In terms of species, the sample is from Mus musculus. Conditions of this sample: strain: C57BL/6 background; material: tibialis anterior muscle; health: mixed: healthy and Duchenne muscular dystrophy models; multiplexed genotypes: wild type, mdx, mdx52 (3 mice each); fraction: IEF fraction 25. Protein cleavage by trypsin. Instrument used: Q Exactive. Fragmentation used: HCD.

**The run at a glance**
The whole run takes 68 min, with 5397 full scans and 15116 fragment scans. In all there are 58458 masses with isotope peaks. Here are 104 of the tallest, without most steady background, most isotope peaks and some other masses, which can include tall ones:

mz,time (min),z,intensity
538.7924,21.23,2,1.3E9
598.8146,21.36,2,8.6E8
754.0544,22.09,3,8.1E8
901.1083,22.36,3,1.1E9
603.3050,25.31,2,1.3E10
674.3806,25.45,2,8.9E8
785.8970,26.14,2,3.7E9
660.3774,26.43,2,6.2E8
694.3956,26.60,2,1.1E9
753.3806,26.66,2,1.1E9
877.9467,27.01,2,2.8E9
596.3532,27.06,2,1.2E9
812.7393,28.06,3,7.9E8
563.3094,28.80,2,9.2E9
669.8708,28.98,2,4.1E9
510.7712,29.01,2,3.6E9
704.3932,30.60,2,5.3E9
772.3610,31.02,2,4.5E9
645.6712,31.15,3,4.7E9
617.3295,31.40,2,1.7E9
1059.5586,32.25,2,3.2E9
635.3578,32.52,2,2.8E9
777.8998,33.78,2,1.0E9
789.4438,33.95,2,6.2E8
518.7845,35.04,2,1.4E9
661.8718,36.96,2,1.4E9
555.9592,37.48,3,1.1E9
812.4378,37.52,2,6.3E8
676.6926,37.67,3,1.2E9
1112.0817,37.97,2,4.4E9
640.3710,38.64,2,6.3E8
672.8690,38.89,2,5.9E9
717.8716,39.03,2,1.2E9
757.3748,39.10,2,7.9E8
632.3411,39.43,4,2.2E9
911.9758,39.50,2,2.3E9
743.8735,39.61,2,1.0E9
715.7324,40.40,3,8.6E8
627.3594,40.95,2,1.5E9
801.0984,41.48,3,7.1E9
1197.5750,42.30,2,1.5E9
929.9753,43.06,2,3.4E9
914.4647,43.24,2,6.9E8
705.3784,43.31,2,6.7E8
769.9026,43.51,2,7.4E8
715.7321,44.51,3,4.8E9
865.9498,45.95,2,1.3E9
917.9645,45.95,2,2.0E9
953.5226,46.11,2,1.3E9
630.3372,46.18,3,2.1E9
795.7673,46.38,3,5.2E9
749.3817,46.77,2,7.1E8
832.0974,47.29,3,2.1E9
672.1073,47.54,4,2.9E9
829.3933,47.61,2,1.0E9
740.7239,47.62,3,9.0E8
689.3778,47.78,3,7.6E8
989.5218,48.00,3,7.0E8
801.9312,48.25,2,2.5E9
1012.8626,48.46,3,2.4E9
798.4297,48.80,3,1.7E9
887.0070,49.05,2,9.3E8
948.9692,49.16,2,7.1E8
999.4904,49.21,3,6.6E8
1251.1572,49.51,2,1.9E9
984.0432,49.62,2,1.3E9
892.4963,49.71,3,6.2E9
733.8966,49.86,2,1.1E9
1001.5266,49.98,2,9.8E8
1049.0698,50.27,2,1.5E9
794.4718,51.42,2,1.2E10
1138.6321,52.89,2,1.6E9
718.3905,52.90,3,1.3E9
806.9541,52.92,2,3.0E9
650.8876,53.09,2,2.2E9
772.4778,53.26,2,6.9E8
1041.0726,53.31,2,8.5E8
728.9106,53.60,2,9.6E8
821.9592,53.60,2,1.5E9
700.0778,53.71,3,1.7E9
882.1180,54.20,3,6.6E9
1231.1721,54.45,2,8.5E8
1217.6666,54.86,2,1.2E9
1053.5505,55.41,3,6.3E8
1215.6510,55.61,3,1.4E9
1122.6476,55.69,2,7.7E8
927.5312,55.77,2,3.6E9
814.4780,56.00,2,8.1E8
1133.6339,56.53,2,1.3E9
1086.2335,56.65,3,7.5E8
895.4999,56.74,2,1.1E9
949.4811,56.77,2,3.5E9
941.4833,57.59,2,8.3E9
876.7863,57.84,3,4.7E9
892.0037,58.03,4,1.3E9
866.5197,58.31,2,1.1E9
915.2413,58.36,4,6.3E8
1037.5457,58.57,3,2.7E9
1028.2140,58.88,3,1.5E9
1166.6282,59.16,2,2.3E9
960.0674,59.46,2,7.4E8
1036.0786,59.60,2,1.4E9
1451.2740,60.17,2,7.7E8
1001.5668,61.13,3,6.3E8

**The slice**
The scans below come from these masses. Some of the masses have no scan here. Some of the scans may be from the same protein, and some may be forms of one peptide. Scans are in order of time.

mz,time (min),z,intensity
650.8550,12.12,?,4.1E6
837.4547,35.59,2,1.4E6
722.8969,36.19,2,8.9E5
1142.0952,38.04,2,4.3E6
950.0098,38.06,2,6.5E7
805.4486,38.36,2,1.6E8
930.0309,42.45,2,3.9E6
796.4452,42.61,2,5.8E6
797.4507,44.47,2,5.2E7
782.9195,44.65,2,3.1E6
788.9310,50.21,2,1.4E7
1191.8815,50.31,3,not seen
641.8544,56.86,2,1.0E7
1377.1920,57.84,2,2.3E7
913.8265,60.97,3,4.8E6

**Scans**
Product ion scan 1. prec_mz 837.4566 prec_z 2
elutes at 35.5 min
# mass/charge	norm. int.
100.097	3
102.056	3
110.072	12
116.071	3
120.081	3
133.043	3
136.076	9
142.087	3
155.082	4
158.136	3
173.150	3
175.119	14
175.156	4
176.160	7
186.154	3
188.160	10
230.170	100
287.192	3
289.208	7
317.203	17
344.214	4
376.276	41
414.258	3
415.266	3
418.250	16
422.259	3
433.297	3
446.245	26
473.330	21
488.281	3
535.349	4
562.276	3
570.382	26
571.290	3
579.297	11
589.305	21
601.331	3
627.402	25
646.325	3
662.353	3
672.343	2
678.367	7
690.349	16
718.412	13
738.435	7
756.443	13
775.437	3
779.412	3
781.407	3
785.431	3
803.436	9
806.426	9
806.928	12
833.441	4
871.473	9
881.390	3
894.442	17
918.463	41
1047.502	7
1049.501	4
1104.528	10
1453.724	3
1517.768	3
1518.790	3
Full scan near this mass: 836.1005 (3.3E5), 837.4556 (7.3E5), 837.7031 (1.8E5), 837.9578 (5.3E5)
First choice: [TMT6plex]-SEE[Methyl]TLDEGPPK[TMT6plex] 0.90
Protein: Peptidyl-prolyl cis-trans isomerase FKBP3 (Fkbp3, Q62446)
Annotation:
  230.170 cleaved tag
  376.276 y1
  918.463 b6
  446.245 b2
  570.382 y3
  627.402 y4
  589.305 b3
  473.330 y2
  317.203 b1
  690.349 b4
  418.250 a2
  756.443 y5
  1104.528 b8
  803.436 b5
  871.473 y6
  738.435 y5-H2O
  289.208 a1
  1047.502 b7
  155.082 internal GP
  785.431 b5-H2O
  571.290 b3-H2O
  102.056 E immonium
  775.437 a5
  662.353 a4
  672.343 b4-H2O

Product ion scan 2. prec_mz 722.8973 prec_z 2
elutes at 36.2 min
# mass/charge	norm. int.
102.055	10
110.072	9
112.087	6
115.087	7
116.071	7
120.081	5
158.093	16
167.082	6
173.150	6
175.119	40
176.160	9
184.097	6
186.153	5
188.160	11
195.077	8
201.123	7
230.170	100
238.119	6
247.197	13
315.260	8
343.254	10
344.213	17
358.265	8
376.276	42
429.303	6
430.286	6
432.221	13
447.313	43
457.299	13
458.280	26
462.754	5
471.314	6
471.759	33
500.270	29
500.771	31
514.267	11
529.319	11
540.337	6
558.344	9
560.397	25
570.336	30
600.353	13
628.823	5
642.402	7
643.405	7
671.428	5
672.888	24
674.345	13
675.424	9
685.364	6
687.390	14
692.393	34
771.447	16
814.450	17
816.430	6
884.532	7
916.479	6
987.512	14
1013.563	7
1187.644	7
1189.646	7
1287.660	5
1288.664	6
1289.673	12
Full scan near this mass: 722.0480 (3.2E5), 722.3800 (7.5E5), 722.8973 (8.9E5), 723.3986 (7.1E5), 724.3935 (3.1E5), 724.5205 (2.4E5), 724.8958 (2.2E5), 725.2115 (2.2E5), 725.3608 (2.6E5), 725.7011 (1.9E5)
First choice: [TMT6plex]-K[Succinyl]ALELEQER 0.90
Protein: Radixin (Rdx, P26043)
Annotation:
  230.170 cleaved tag
  175.119 y1
  458.280 b1
  771.447 b4
  158.093 y1-NH3
  987.512 y8
  674.345 y5
  432.221 y3
  529.319 b2
  102.055 E immonium
  1013.563 b6
  642.402 b3
  884.532 b5
  916.479 y7
  430.286 a1
  112.087 R-NH3 immonium

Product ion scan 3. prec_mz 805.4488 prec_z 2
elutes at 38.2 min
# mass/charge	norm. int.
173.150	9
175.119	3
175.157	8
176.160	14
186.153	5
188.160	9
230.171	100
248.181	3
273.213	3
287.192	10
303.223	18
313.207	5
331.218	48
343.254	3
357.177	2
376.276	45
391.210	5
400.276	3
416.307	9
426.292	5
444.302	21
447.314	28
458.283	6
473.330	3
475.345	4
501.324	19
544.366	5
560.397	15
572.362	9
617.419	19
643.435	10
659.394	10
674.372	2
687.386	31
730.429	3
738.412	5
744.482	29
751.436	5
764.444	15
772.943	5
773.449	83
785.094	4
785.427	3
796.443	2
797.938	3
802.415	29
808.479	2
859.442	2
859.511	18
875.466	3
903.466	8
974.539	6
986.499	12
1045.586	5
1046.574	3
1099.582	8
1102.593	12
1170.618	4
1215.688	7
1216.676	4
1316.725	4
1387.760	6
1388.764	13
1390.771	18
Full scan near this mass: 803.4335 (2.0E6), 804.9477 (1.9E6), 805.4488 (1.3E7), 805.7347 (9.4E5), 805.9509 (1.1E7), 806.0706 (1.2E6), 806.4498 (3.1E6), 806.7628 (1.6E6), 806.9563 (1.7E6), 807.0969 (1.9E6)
First choice: [TMT6plex]-TLGADDTM[Oxidation]LAK[TMT6plex] 0.99
Protein: Phosphorylase b kinase regulatory subunit alpha, skeletal muscle isoform (Phka1, P18826)
Annotation:
  230.171 cleaved tag
  773.449 precursor-CH4SO²⁺
  331.218 b1
  376.276 y1
  687.386 b5
  744.482 y5-CH4SO
  802.415 b6
  447.314 y2
  444.302 b2
  501.324 b3
  303.223 a1
  859.511 y6-CH4SO
  560.397 y3
  986.499 b8-CH4SO
  1102.593 y9-CH4SO
  643.435 y4-CH4SO
  659.394 a5
  572.362 b4
  416.307 a2
  903.466 b7
  1099.582 b9-CH4SO
  974.539 y7-CH4SO
  426.292 b2-H2O
  544.366 a4
  1170.618 b10-CH4SO
  473.330 a3
  875.466 a7
  796.443 precursor-H2O²⁺
  808.479 y5
  357.177 internal LGAD

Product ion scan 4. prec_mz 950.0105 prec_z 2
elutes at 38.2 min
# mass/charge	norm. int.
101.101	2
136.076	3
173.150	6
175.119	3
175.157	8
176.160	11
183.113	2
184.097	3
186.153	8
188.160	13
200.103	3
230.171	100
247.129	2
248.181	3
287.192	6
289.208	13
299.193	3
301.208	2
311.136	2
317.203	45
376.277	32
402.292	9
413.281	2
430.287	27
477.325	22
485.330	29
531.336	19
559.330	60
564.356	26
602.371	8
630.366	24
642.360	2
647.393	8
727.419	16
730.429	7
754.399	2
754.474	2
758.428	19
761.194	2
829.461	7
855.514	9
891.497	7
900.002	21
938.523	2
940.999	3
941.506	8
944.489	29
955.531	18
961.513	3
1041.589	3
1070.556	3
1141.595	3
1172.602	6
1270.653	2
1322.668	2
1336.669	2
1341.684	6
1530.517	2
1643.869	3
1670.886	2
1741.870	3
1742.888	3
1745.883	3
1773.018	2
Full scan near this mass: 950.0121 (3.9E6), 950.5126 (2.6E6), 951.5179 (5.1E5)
First choice: [TMT6plex]-SLEAQADK[Succinyl]YSTK[TMT6plex] 0.90
Protein: Tropomyosin beta chain (Tpm2, P58774)
Annotation:
  230.171 cleaved tag
  559.330 b3
  317.203 b1
  376.277 y1
  944.489 b7
  430.287 b2
  564.356 y3
  630.366 b4
  477.325 y2
  531.336 a3
  758.428 b5
  955.531 y5
  727.419 y4
  289.208 a1
  402.292 a2
  602.371 a4
  941.506 precursor-NH3²⁺
  829.461 b6
  730.429 a5
  1172.602 b8
  1141.595 y7
  136.076 Y immonium
  940.999 precursor-H2O²⁺
  200.103 internal AQ
  1070.556 y6

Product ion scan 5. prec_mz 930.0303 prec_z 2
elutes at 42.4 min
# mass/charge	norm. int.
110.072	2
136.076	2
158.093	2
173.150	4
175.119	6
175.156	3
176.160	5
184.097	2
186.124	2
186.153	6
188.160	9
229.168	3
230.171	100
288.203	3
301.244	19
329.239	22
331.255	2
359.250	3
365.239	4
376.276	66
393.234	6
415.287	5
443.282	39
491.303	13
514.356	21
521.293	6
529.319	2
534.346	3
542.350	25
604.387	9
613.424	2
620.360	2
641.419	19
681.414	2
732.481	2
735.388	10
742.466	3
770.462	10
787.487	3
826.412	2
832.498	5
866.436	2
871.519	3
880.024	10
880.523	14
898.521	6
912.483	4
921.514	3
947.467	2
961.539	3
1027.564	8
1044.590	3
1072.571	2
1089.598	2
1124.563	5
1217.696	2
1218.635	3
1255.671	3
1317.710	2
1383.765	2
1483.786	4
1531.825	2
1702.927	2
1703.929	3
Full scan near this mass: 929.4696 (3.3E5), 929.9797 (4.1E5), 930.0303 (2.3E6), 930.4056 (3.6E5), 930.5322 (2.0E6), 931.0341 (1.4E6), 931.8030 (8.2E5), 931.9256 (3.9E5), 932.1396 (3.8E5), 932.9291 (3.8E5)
First choice: [TMT6plex]-VNVVEQEK[Succinyl]IDK[TMT6plex] 0.90
Protein: Alpha-enolase (Eno1, P17182)
Annotation:
  230.171 cleaved tag
  376.276 y1
  443.282 b2
  542.350 b3
  329.239 b1
  514.356 a3
  641.419 b4
  301.244 a1
  491.303 y2
  770.462 b5
  604.387 y3
  1027.564 b7
  898.521 b6
  832.498 y4
  415.287 a2
  1483.786 b10
  1218.635 y7
  1255.671 b8
  921.514 precursor-NH3²⁺
  359.250 y1-NH3
  742.466 a5
  961.539 y5
  613.424 a4
  1072.571 y6-NH3
  1317.710 y8
  1089.598 y6

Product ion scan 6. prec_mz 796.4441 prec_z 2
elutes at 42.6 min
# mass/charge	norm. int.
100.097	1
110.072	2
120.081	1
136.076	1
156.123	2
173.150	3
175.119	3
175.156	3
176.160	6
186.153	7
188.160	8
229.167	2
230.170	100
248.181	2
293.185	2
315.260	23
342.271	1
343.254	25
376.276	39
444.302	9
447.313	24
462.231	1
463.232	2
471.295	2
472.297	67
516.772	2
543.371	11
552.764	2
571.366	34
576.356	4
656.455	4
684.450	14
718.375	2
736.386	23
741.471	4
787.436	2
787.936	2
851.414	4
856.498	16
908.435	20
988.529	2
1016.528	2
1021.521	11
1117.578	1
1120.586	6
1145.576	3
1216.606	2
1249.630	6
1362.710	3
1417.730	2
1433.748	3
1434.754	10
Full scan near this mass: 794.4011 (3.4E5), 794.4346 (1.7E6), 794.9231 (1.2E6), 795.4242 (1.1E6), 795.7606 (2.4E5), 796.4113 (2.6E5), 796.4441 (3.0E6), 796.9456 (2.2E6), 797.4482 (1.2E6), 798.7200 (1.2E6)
First choice: [TMT6plex]-IEVIGDC[Carbamidomethyl]EAK[TMT6plex] 0.99
Protein: Asparaginyl-tRNA synthetase (Nars2, Q8BGV0)
Annotation:
  230.170 cleaved tag
  472.297 b2
  376.276 y1
  571.366 b3
  343.254 b1
  447.313 y2
  315.260 a1
  736.386 y4
  908.435 y6
  856.498 b6
  684.450 b4
  1021.521 y7
  543.371 a3
  444.302 a2
  1249.630 y9
  1120.586 y8
  656.455 a4
  851.414 y5
  576.356 y3
  741.471 b5
  1145.576 b8
  787.936 precursor-NH3²⁺
  787.436 precursor-H2O²⁺
  1016.528 b7
  718.375 y4-H2O
  1216.606 b9
  988.529 a7
  1117.578 a8

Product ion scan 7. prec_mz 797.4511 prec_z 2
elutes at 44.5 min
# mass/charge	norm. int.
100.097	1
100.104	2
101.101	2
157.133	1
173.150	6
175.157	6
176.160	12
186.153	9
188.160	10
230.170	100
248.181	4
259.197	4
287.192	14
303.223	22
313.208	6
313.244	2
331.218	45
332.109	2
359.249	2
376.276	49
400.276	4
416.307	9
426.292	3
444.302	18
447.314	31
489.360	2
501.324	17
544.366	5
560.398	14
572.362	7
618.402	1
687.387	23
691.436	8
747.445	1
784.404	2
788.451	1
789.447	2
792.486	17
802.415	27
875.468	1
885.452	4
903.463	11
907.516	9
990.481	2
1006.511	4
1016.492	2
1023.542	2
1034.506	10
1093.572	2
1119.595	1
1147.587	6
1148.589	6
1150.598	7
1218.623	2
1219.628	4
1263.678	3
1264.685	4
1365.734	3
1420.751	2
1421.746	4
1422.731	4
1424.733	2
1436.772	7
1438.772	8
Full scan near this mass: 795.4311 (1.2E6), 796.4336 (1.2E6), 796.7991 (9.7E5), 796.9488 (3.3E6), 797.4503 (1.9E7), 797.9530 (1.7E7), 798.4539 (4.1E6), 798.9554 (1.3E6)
Relative to scan 3, the neutral mass is about 16.00 Da lighter. Shared peaks include scan 3's b3, b4, b5, b6, b7, y1, y2 and y3. Moved by the same mass: scan 3's y5 to 792.486.
First choice: [TMT6plex]-TLGADDTMLAK[TMT6plex] 0.99
Protein: Phosphorylase b kinase regulatory subunit alpha, skeletal muscle isoform (Phka1, P18826)
Annotation:
  230.170 cleaved tag
  376.276 y1
  331.218 b1
  447.314 y2
  802.415 b6
  687.387 b5
  303.223 a1
  444.302 b2
  501.324 b3
  792.486 y5
  560.398 y3
  903.463 b7
  1034.506 b8
  907.516 y6
  416.307 a2
  691.436 y4
  1150.598 y9
  572.362 b4
  1148.589 b9 M+1
  1147.587 b9
  544.366 a4
  885.452 b7-H2O
  1006.511 a8
  1264.685 y10 M+1
  1263.678 y10
  426.292 b2-H2O
  1093.572 y8
  1016.492 b8-H2O
  1218.623 b10
  784.404 b6-H2O
  332.109 internal DDT
  359.249 y1-NH3
  1119.595 a9
  875.468 a7
  788.451 precursor-H2O²⁺

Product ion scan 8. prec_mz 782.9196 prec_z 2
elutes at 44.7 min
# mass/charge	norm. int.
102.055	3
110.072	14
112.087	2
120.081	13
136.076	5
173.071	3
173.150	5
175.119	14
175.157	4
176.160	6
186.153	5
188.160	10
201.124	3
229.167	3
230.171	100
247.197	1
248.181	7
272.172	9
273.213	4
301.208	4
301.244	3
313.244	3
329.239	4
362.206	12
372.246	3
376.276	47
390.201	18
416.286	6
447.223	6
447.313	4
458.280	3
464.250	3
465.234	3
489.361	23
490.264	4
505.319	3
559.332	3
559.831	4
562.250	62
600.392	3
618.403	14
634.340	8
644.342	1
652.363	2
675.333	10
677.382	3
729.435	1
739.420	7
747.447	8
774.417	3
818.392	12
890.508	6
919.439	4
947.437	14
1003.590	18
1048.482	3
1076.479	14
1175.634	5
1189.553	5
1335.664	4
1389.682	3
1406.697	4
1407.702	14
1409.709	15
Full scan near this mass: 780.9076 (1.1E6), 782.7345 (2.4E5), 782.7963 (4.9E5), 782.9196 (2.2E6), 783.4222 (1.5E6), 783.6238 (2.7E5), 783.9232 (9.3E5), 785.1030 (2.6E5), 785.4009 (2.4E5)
First choice: [TMT6plex]-C[Carbamidomethyl]GDLE[Methyl]EELK[TMT6plex] 0.90
Protein: Tropomyosin beta chain (Tpm2, P58774) (or a close relative)
Annotation:
  230.171 cleaved tag
  562.250 b3
  376.276 y1
  489.361 y2
  1003.590 y6
  390.201 b1
  947.437 b6
  1076.479 b7
  618.403 y3
  362.206 a1
  818.392 b5
  675.333 b4
  747.447 y4
  447.223 b2
  890.508 y5
  1189.553 b8
  1175.634 y8
  919.439 a6
  102.055 E immonium
  1048.482 a7
  600.392 y3-H2O
  729.435 y4-H2O

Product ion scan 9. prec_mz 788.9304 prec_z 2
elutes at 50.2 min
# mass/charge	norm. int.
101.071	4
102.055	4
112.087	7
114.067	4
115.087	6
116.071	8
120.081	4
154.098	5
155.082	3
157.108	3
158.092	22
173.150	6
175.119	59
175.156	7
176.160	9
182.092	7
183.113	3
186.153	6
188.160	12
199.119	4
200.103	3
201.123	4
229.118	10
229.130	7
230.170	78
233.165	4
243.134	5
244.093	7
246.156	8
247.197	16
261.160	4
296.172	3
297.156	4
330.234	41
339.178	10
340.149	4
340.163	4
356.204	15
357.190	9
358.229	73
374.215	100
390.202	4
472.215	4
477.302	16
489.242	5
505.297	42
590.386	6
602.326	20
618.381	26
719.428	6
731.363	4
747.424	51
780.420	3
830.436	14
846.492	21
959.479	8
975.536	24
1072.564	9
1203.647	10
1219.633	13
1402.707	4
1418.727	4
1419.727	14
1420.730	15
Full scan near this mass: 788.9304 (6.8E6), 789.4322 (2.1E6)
First choice: [TMT6plex]-QFLEVELDQAR 0.99
Protein: Nuclear mitotic apparatus protein 1 (Numa1, E9Q7G0)
Annotation:
  374.215 y3
  230.170 cleaved tag
  358.229 b1
  175.119 y1
  747.424 b4
  505.297 b2
  330.234 a1
  618.381 b3
  975.536 b6
  158.092 y1-NH3
  846.492 b5
  602.326 y5
  477.302 a2
  356.204 y3-H2O
  830.436 y7
  1219.633 y10
  229.118 internal EV
  1203.647 b8
  1072.564 y9
  357.190 y3-NH3
  959.479 y8
  246.156 y2
  244.093 internal DQ
  112.087 R-NH3 immonium
  229.130 y2-NH3
  590.386 a3
  719.428 a4
  489.242 y4
  243.134 internal LE
  120.081 F immonium
  101.071 Q immonium
  390.202 internal FLE
  261.160 internal FL
  102.055 E immonium
  731.363 y6
  472.215 y4-NH3
  233.165 internal FL-CO
  201.123 internal EV-CO
  780.420 precursor-NH3²⁺
  157.108 y1-H2O
  200.103 internal QA

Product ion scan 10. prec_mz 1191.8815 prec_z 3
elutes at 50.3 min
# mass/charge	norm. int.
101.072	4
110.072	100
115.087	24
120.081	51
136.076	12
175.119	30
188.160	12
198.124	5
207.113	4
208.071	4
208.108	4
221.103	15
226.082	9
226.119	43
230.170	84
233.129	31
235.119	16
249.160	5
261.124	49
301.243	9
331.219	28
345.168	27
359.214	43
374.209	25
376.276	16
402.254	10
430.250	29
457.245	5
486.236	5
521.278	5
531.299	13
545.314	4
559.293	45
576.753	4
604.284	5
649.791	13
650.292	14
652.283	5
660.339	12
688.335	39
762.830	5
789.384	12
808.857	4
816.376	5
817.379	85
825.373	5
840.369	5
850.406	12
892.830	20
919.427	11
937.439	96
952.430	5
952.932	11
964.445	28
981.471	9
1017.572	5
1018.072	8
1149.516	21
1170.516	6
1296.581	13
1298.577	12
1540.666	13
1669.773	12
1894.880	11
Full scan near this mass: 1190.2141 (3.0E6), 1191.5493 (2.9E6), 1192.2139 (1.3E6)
First choice: no reliable match

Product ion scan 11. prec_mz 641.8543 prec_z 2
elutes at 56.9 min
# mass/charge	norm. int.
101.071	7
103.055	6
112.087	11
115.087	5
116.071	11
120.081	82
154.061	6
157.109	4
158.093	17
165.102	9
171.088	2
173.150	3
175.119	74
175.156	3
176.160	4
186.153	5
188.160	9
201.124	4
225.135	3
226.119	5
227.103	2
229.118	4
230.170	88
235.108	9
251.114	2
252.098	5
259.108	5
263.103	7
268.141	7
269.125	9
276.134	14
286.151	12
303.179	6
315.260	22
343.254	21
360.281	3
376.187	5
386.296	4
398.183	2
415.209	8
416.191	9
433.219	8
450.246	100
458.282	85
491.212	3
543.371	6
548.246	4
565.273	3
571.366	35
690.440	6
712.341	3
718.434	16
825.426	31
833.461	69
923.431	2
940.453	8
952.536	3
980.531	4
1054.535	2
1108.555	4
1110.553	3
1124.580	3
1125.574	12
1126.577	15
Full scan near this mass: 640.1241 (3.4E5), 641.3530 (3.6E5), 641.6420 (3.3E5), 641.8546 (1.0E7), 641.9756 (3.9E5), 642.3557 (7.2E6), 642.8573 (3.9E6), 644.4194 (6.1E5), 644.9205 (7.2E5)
First choice: [TMT6plex]-IDLFDFQR 0.99
Protein: F-box/LRR-repeat protein 20 (Fbxl20, Q9CZV8)
Annotation:
  450.246 y3
  230.170 cleaved tag
  458.282 b2
  120.081 F immonium
  175.119 y1
  833.461 b5
  571.366 b3
  825.426 y6
  315.260 a1
  343.254 b1
  158.093 y1-NH3
  718.434 b4
  276.134 internal FQ
  286.151 y2-NH3
  112.087 R-NH3 immonium
  235.108 internal FD-CO
  940.453 y7
  433.219 y3-NH3
  263.103 internal FD
  101.071 Q immonium
  690.440 a4
  543.371 a3
  303.179 y2
  376.187 internal DLF
  201.124 internal DL-CO
  548.246 y4-NH3
  980.531 b6
  157.109 y1-H2O
  229.118 internal DL
  565.273 y4
  712.341 y5
  491.212 internal DLFD
  952.536 a6
  923.431 y7-NH3

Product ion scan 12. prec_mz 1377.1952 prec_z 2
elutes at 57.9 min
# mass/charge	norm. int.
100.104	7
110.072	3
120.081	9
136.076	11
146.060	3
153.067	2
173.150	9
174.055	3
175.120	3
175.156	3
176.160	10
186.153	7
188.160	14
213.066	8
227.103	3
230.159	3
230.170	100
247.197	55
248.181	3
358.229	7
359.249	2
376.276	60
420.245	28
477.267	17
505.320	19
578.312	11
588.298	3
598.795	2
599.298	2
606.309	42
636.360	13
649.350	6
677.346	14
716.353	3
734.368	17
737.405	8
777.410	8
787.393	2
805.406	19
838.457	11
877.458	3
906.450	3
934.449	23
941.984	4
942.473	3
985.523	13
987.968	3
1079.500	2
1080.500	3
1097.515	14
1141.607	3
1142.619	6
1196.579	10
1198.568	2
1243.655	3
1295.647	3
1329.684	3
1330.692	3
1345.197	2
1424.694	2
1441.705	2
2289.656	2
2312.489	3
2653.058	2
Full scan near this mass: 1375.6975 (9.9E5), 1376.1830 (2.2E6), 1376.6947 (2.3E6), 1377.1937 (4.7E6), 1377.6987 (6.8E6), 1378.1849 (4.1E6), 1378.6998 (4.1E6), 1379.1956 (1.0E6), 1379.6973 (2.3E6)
First choice: [TMT6plex]-W[Trp->Kynurenin]GEAGAEYVVESTGVFTTMEK[TMT6plex] 0.90
Protein: Glyceraldehyde-3-phosphate dehydrogenase (Gapdh, P16858)
Annotation:
  230.170 cleaved tag
  376.276 y1
  606.309 b3
  420.245 b1
  934.449 b7
  505.320 y2
  805.406 b6
  734.368 b5
  477.267 b2
  677.346 b4
  1097.515 b8
  985.523 y6
  636.360 y3
  578.312 a3
  838.457 y5
  136.076 Y immonium
  1196.579 b9
  120.081 F immonium
  737.405 y4
  777.410 a6
  649.350 a4
  716.353 b5-H2O
  1330.692 y10 M+1
  1141.607 y8
  1329.684 y10
  1080.500 b8-H2O M+1
  1295.647 b10
  906.450 a7
  588.298 b3-H2O
  787.393 b6-H2O
  1079.500 b8-H2O
  359.249 y1-NH3
  1424.694 b11
  1441.705 y11-NH3

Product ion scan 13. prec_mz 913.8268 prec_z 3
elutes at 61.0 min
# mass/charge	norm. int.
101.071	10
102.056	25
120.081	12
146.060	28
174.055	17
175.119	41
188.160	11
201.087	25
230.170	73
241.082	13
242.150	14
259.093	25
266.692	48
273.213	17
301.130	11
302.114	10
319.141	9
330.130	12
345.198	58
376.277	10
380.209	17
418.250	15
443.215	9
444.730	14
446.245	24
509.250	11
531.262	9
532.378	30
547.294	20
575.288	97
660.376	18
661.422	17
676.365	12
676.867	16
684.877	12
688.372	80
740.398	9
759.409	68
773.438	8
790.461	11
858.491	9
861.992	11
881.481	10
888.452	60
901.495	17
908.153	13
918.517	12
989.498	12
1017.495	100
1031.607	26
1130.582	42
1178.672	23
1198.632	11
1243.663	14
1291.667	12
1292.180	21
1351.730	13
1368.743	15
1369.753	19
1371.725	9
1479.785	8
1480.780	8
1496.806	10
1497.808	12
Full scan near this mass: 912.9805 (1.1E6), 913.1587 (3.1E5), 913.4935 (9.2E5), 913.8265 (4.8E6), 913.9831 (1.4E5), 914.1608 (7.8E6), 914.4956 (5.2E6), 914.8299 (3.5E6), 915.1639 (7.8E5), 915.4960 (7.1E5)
First choice: [TMT6plex]-DTELAEELLQW[Trp->Kynurenin]FLQEEK[TMT6plex]R 0.90
Protein: Clathrin heavy chain 1 (Cltc, Q68FD5)
Annotation:
  1017.495 b7
  575.288 b3
  688.372 b4
  230.170 cleaved tag
  759.409 b5
  888.452 b6
  345.198 b1
  266.692 y2²⁺
  1130.582 b8
  175.119 y1
  532.378 y2
  1031.607 y6
  102.056 E immonium
  259.093 internal EE
  201.087 internal AE
  446.245 b2
  1178.672 y7
  547.294 a3
  1369.753 y8 M+1
  660.376 a4
  661.422 y3
  901.495 y5-NH3
  676.867 y8-NH3²⁺ M+1
  418.250 a2
  1368.743 y8
  242.150 internal LQ
  1243.663 b9
  241.082 internal EE-H2O
  1351.730 y8-NH3
  908.153 precursor-NH3³⁺
  684.877 y8²⁺
  676.365 y8-NH3²⁺
  989.498 a7
  120.081 F immonium
  1497.808 y9 M+1
  918.517 y5
  330.130 internal AEE
  861.992 y11²⁺
  790.461 y4
  1496.806 y9
  101.071 Q immonium
  740.398 y9-NH3²⁺
  319.141 internal QW[Trp->Kynurenin]
  1371.725 b10
  443.215 internal ELAE
  1480.780 y9-NH3 M+1
  773.438 y4-NH3
  1479.785 y9-NH3

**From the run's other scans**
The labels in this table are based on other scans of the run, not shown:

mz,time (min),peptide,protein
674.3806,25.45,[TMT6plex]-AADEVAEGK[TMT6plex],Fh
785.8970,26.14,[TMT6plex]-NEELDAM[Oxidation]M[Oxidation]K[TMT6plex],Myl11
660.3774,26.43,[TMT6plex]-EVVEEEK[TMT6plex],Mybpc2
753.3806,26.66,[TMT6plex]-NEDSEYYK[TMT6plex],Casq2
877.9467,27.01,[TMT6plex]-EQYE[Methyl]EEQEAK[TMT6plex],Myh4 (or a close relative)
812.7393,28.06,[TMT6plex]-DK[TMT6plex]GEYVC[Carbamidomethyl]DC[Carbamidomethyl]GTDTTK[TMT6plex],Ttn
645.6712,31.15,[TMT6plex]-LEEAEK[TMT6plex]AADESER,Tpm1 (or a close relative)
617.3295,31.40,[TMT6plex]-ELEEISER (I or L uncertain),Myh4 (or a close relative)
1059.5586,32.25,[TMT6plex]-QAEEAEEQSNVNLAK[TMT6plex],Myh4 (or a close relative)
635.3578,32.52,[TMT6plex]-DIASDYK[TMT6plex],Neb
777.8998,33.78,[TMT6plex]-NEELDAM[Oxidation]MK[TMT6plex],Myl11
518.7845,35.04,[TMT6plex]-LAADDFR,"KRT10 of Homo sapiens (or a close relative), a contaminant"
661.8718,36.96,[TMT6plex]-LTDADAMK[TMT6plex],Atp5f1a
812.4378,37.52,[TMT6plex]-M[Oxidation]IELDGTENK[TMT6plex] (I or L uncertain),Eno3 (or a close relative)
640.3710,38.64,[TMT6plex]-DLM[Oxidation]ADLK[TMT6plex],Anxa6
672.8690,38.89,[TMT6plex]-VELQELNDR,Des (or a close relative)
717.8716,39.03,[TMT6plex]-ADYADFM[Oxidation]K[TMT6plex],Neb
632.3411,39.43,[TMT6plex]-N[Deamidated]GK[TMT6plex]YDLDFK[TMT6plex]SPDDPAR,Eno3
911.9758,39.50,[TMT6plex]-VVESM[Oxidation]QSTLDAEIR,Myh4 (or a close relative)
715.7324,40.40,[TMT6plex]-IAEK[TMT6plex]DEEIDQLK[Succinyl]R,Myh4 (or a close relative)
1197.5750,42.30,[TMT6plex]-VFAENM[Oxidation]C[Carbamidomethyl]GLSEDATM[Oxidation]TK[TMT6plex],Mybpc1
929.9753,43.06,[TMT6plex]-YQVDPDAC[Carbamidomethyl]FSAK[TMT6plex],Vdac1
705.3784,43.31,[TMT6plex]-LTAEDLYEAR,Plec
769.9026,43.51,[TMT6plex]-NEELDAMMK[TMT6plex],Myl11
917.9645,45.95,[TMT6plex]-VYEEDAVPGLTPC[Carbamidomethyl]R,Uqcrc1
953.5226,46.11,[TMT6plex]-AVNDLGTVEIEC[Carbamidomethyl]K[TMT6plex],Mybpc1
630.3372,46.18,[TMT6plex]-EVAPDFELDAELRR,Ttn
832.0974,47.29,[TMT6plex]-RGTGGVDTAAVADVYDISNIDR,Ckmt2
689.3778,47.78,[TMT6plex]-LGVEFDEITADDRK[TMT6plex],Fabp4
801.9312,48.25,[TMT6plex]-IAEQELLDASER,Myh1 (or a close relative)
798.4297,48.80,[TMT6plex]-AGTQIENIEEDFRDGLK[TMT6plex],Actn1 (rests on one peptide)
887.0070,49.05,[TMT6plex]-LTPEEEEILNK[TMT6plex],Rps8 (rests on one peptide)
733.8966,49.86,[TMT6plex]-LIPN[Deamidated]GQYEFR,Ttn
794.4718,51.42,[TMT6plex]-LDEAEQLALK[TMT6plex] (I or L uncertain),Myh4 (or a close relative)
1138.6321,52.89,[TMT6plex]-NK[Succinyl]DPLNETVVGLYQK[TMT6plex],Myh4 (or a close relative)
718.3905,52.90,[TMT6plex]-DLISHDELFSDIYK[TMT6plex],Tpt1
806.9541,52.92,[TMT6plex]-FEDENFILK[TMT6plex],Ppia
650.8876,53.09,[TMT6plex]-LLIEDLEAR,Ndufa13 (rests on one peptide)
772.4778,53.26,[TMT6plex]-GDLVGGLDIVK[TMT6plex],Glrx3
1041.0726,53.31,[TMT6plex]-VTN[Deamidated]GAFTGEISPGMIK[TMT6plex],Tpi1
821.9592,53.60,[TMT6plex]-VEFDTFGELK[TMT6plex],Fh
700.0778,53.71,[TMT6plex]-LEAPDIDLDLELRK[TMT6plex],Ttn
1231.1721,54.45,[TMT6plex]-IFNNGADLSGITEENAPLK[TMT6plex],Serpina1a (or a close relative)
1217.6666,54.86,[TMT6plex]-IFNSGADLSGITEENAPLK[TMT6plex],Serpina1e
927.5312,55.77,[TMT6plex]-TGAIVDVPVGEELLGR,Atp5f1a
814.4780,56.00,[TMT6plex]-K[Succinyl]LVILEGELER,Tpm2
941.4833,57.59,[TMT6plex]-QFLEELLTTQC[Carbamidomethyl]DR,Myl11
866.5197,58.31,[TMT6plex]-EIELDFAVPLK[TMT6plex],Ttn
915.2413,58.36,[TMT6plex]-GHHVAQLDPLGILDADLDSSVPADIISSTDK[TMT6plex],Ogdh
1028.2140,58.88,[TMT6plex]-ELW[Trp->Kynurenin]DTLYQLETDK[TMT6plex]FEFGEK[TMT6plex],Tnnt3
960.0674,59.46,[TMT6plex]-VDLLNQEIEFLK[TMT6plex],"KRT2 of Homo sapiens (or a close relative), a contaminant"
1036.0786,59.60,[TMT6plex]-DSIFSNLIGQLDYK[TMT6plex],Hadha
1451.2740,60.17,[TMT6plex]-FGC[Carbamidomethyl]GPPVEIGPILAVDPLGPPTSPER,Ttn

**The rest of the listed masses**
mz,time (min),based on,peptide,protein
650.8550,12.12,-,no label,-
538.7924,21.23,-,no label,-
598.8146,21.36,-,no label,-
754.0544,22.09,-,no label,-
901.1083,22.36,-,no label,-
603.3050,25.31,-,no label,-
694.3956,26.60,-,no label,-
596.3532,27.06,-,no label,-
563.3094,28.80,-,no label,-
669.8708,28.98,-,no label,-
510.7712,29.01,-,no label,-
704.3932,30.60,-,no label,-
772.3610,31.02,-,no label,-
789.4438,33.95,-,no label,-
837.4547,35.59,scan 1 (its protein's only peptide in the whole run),[TMT6plex]-SEE[Methyl]TLDEGPPK[TMT6plex],Fkbp3 (rests on one peptide)
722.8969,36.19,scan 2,[TMT6plex]-K[Succinyl]ALELEQER,Rdx
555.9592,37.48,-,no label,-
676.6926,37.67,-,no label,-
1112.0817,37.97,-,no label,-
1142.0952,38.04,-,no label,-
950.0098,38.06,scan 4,[TMT6plex]-SLEAQADK[Succinyl]YSTK[TMT6plex],Tpm2
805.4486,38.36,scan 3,[TMT6plex]-TLGADDTM[Oxidation]LAK[TMT6plex],Phka1
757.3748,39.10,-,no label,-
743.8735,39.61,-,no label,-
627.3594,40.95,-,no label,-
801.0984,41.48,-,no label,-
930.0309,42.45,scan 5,[TMT6plex]-VNVVEQEK[Succinyl]IDK[TMT6plex],Eno1
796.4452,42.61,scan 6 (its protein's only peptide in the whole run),[TMT6plex]-IEVIGDC[Carbamidomethyl]EAK[TMT6plex],Nars2 (rests on one peptide)
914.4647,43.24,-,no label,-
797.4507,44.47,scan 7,[TMT6plex]-TLGADDTMLAK[TMT6plex],Phka1
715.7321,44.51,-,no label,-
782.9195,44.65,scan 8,[TMT6plex]-C[Carbamidomethyl]GDLE[Methyl]EELK[TMT6plex],Tpm2 (or a close relative)
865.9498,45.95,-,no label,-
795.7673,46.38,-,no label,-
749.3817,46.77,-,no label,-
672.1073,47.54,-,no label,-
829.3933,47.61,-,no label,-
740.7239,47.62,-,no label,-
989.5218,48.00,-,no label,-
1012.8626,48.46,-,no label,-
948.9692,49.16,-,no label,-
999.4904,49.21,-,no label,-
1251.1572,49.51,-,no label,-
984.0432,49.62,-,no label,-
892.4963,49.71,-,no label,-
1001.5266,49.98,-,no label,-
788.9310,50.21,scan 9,[TMT6plex]-QFLEVELDQAR,Numa1
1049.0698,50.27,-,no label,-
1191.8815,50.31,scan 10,no label,-
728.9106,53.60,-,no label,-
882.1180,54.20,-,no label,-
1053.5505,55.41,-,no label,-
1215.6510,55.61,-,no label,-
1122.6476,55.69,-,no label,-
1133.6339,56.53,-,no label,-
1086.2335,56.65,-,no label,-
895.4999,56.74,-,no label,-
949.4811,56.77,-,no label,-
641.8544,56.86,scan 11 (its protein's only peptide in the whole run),[TMT6plex]-IDLFDFQR,Fbxl20 (rests on one peptide)
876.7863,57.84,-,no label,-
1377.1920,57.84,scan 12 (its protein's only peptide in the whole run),[TMT6plex]-W[Trp->Kynurenin]GEAGAEYVVESTGVFTTMEK[TMT6plex],Gapdh (rests on one peptide)
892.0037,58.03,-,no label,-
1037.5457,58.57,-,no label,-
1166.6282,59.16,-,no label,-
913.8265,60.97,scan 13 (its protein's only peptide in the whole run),[TMT6plex]-DTELAEELLQW[Trp->Kynurenin]FLQEEK[TMT6plex]R,Cltc (rests on one peptide)
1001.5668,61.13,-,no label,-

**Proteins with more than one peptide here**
- Scans 4 and 8: 2 peptides of Tropomyosin beta chain (Tpm2, P58774). These scans cover residues 190-198 and 206-217 of its 284 residues. 1 of the peptides could also come from a close relative.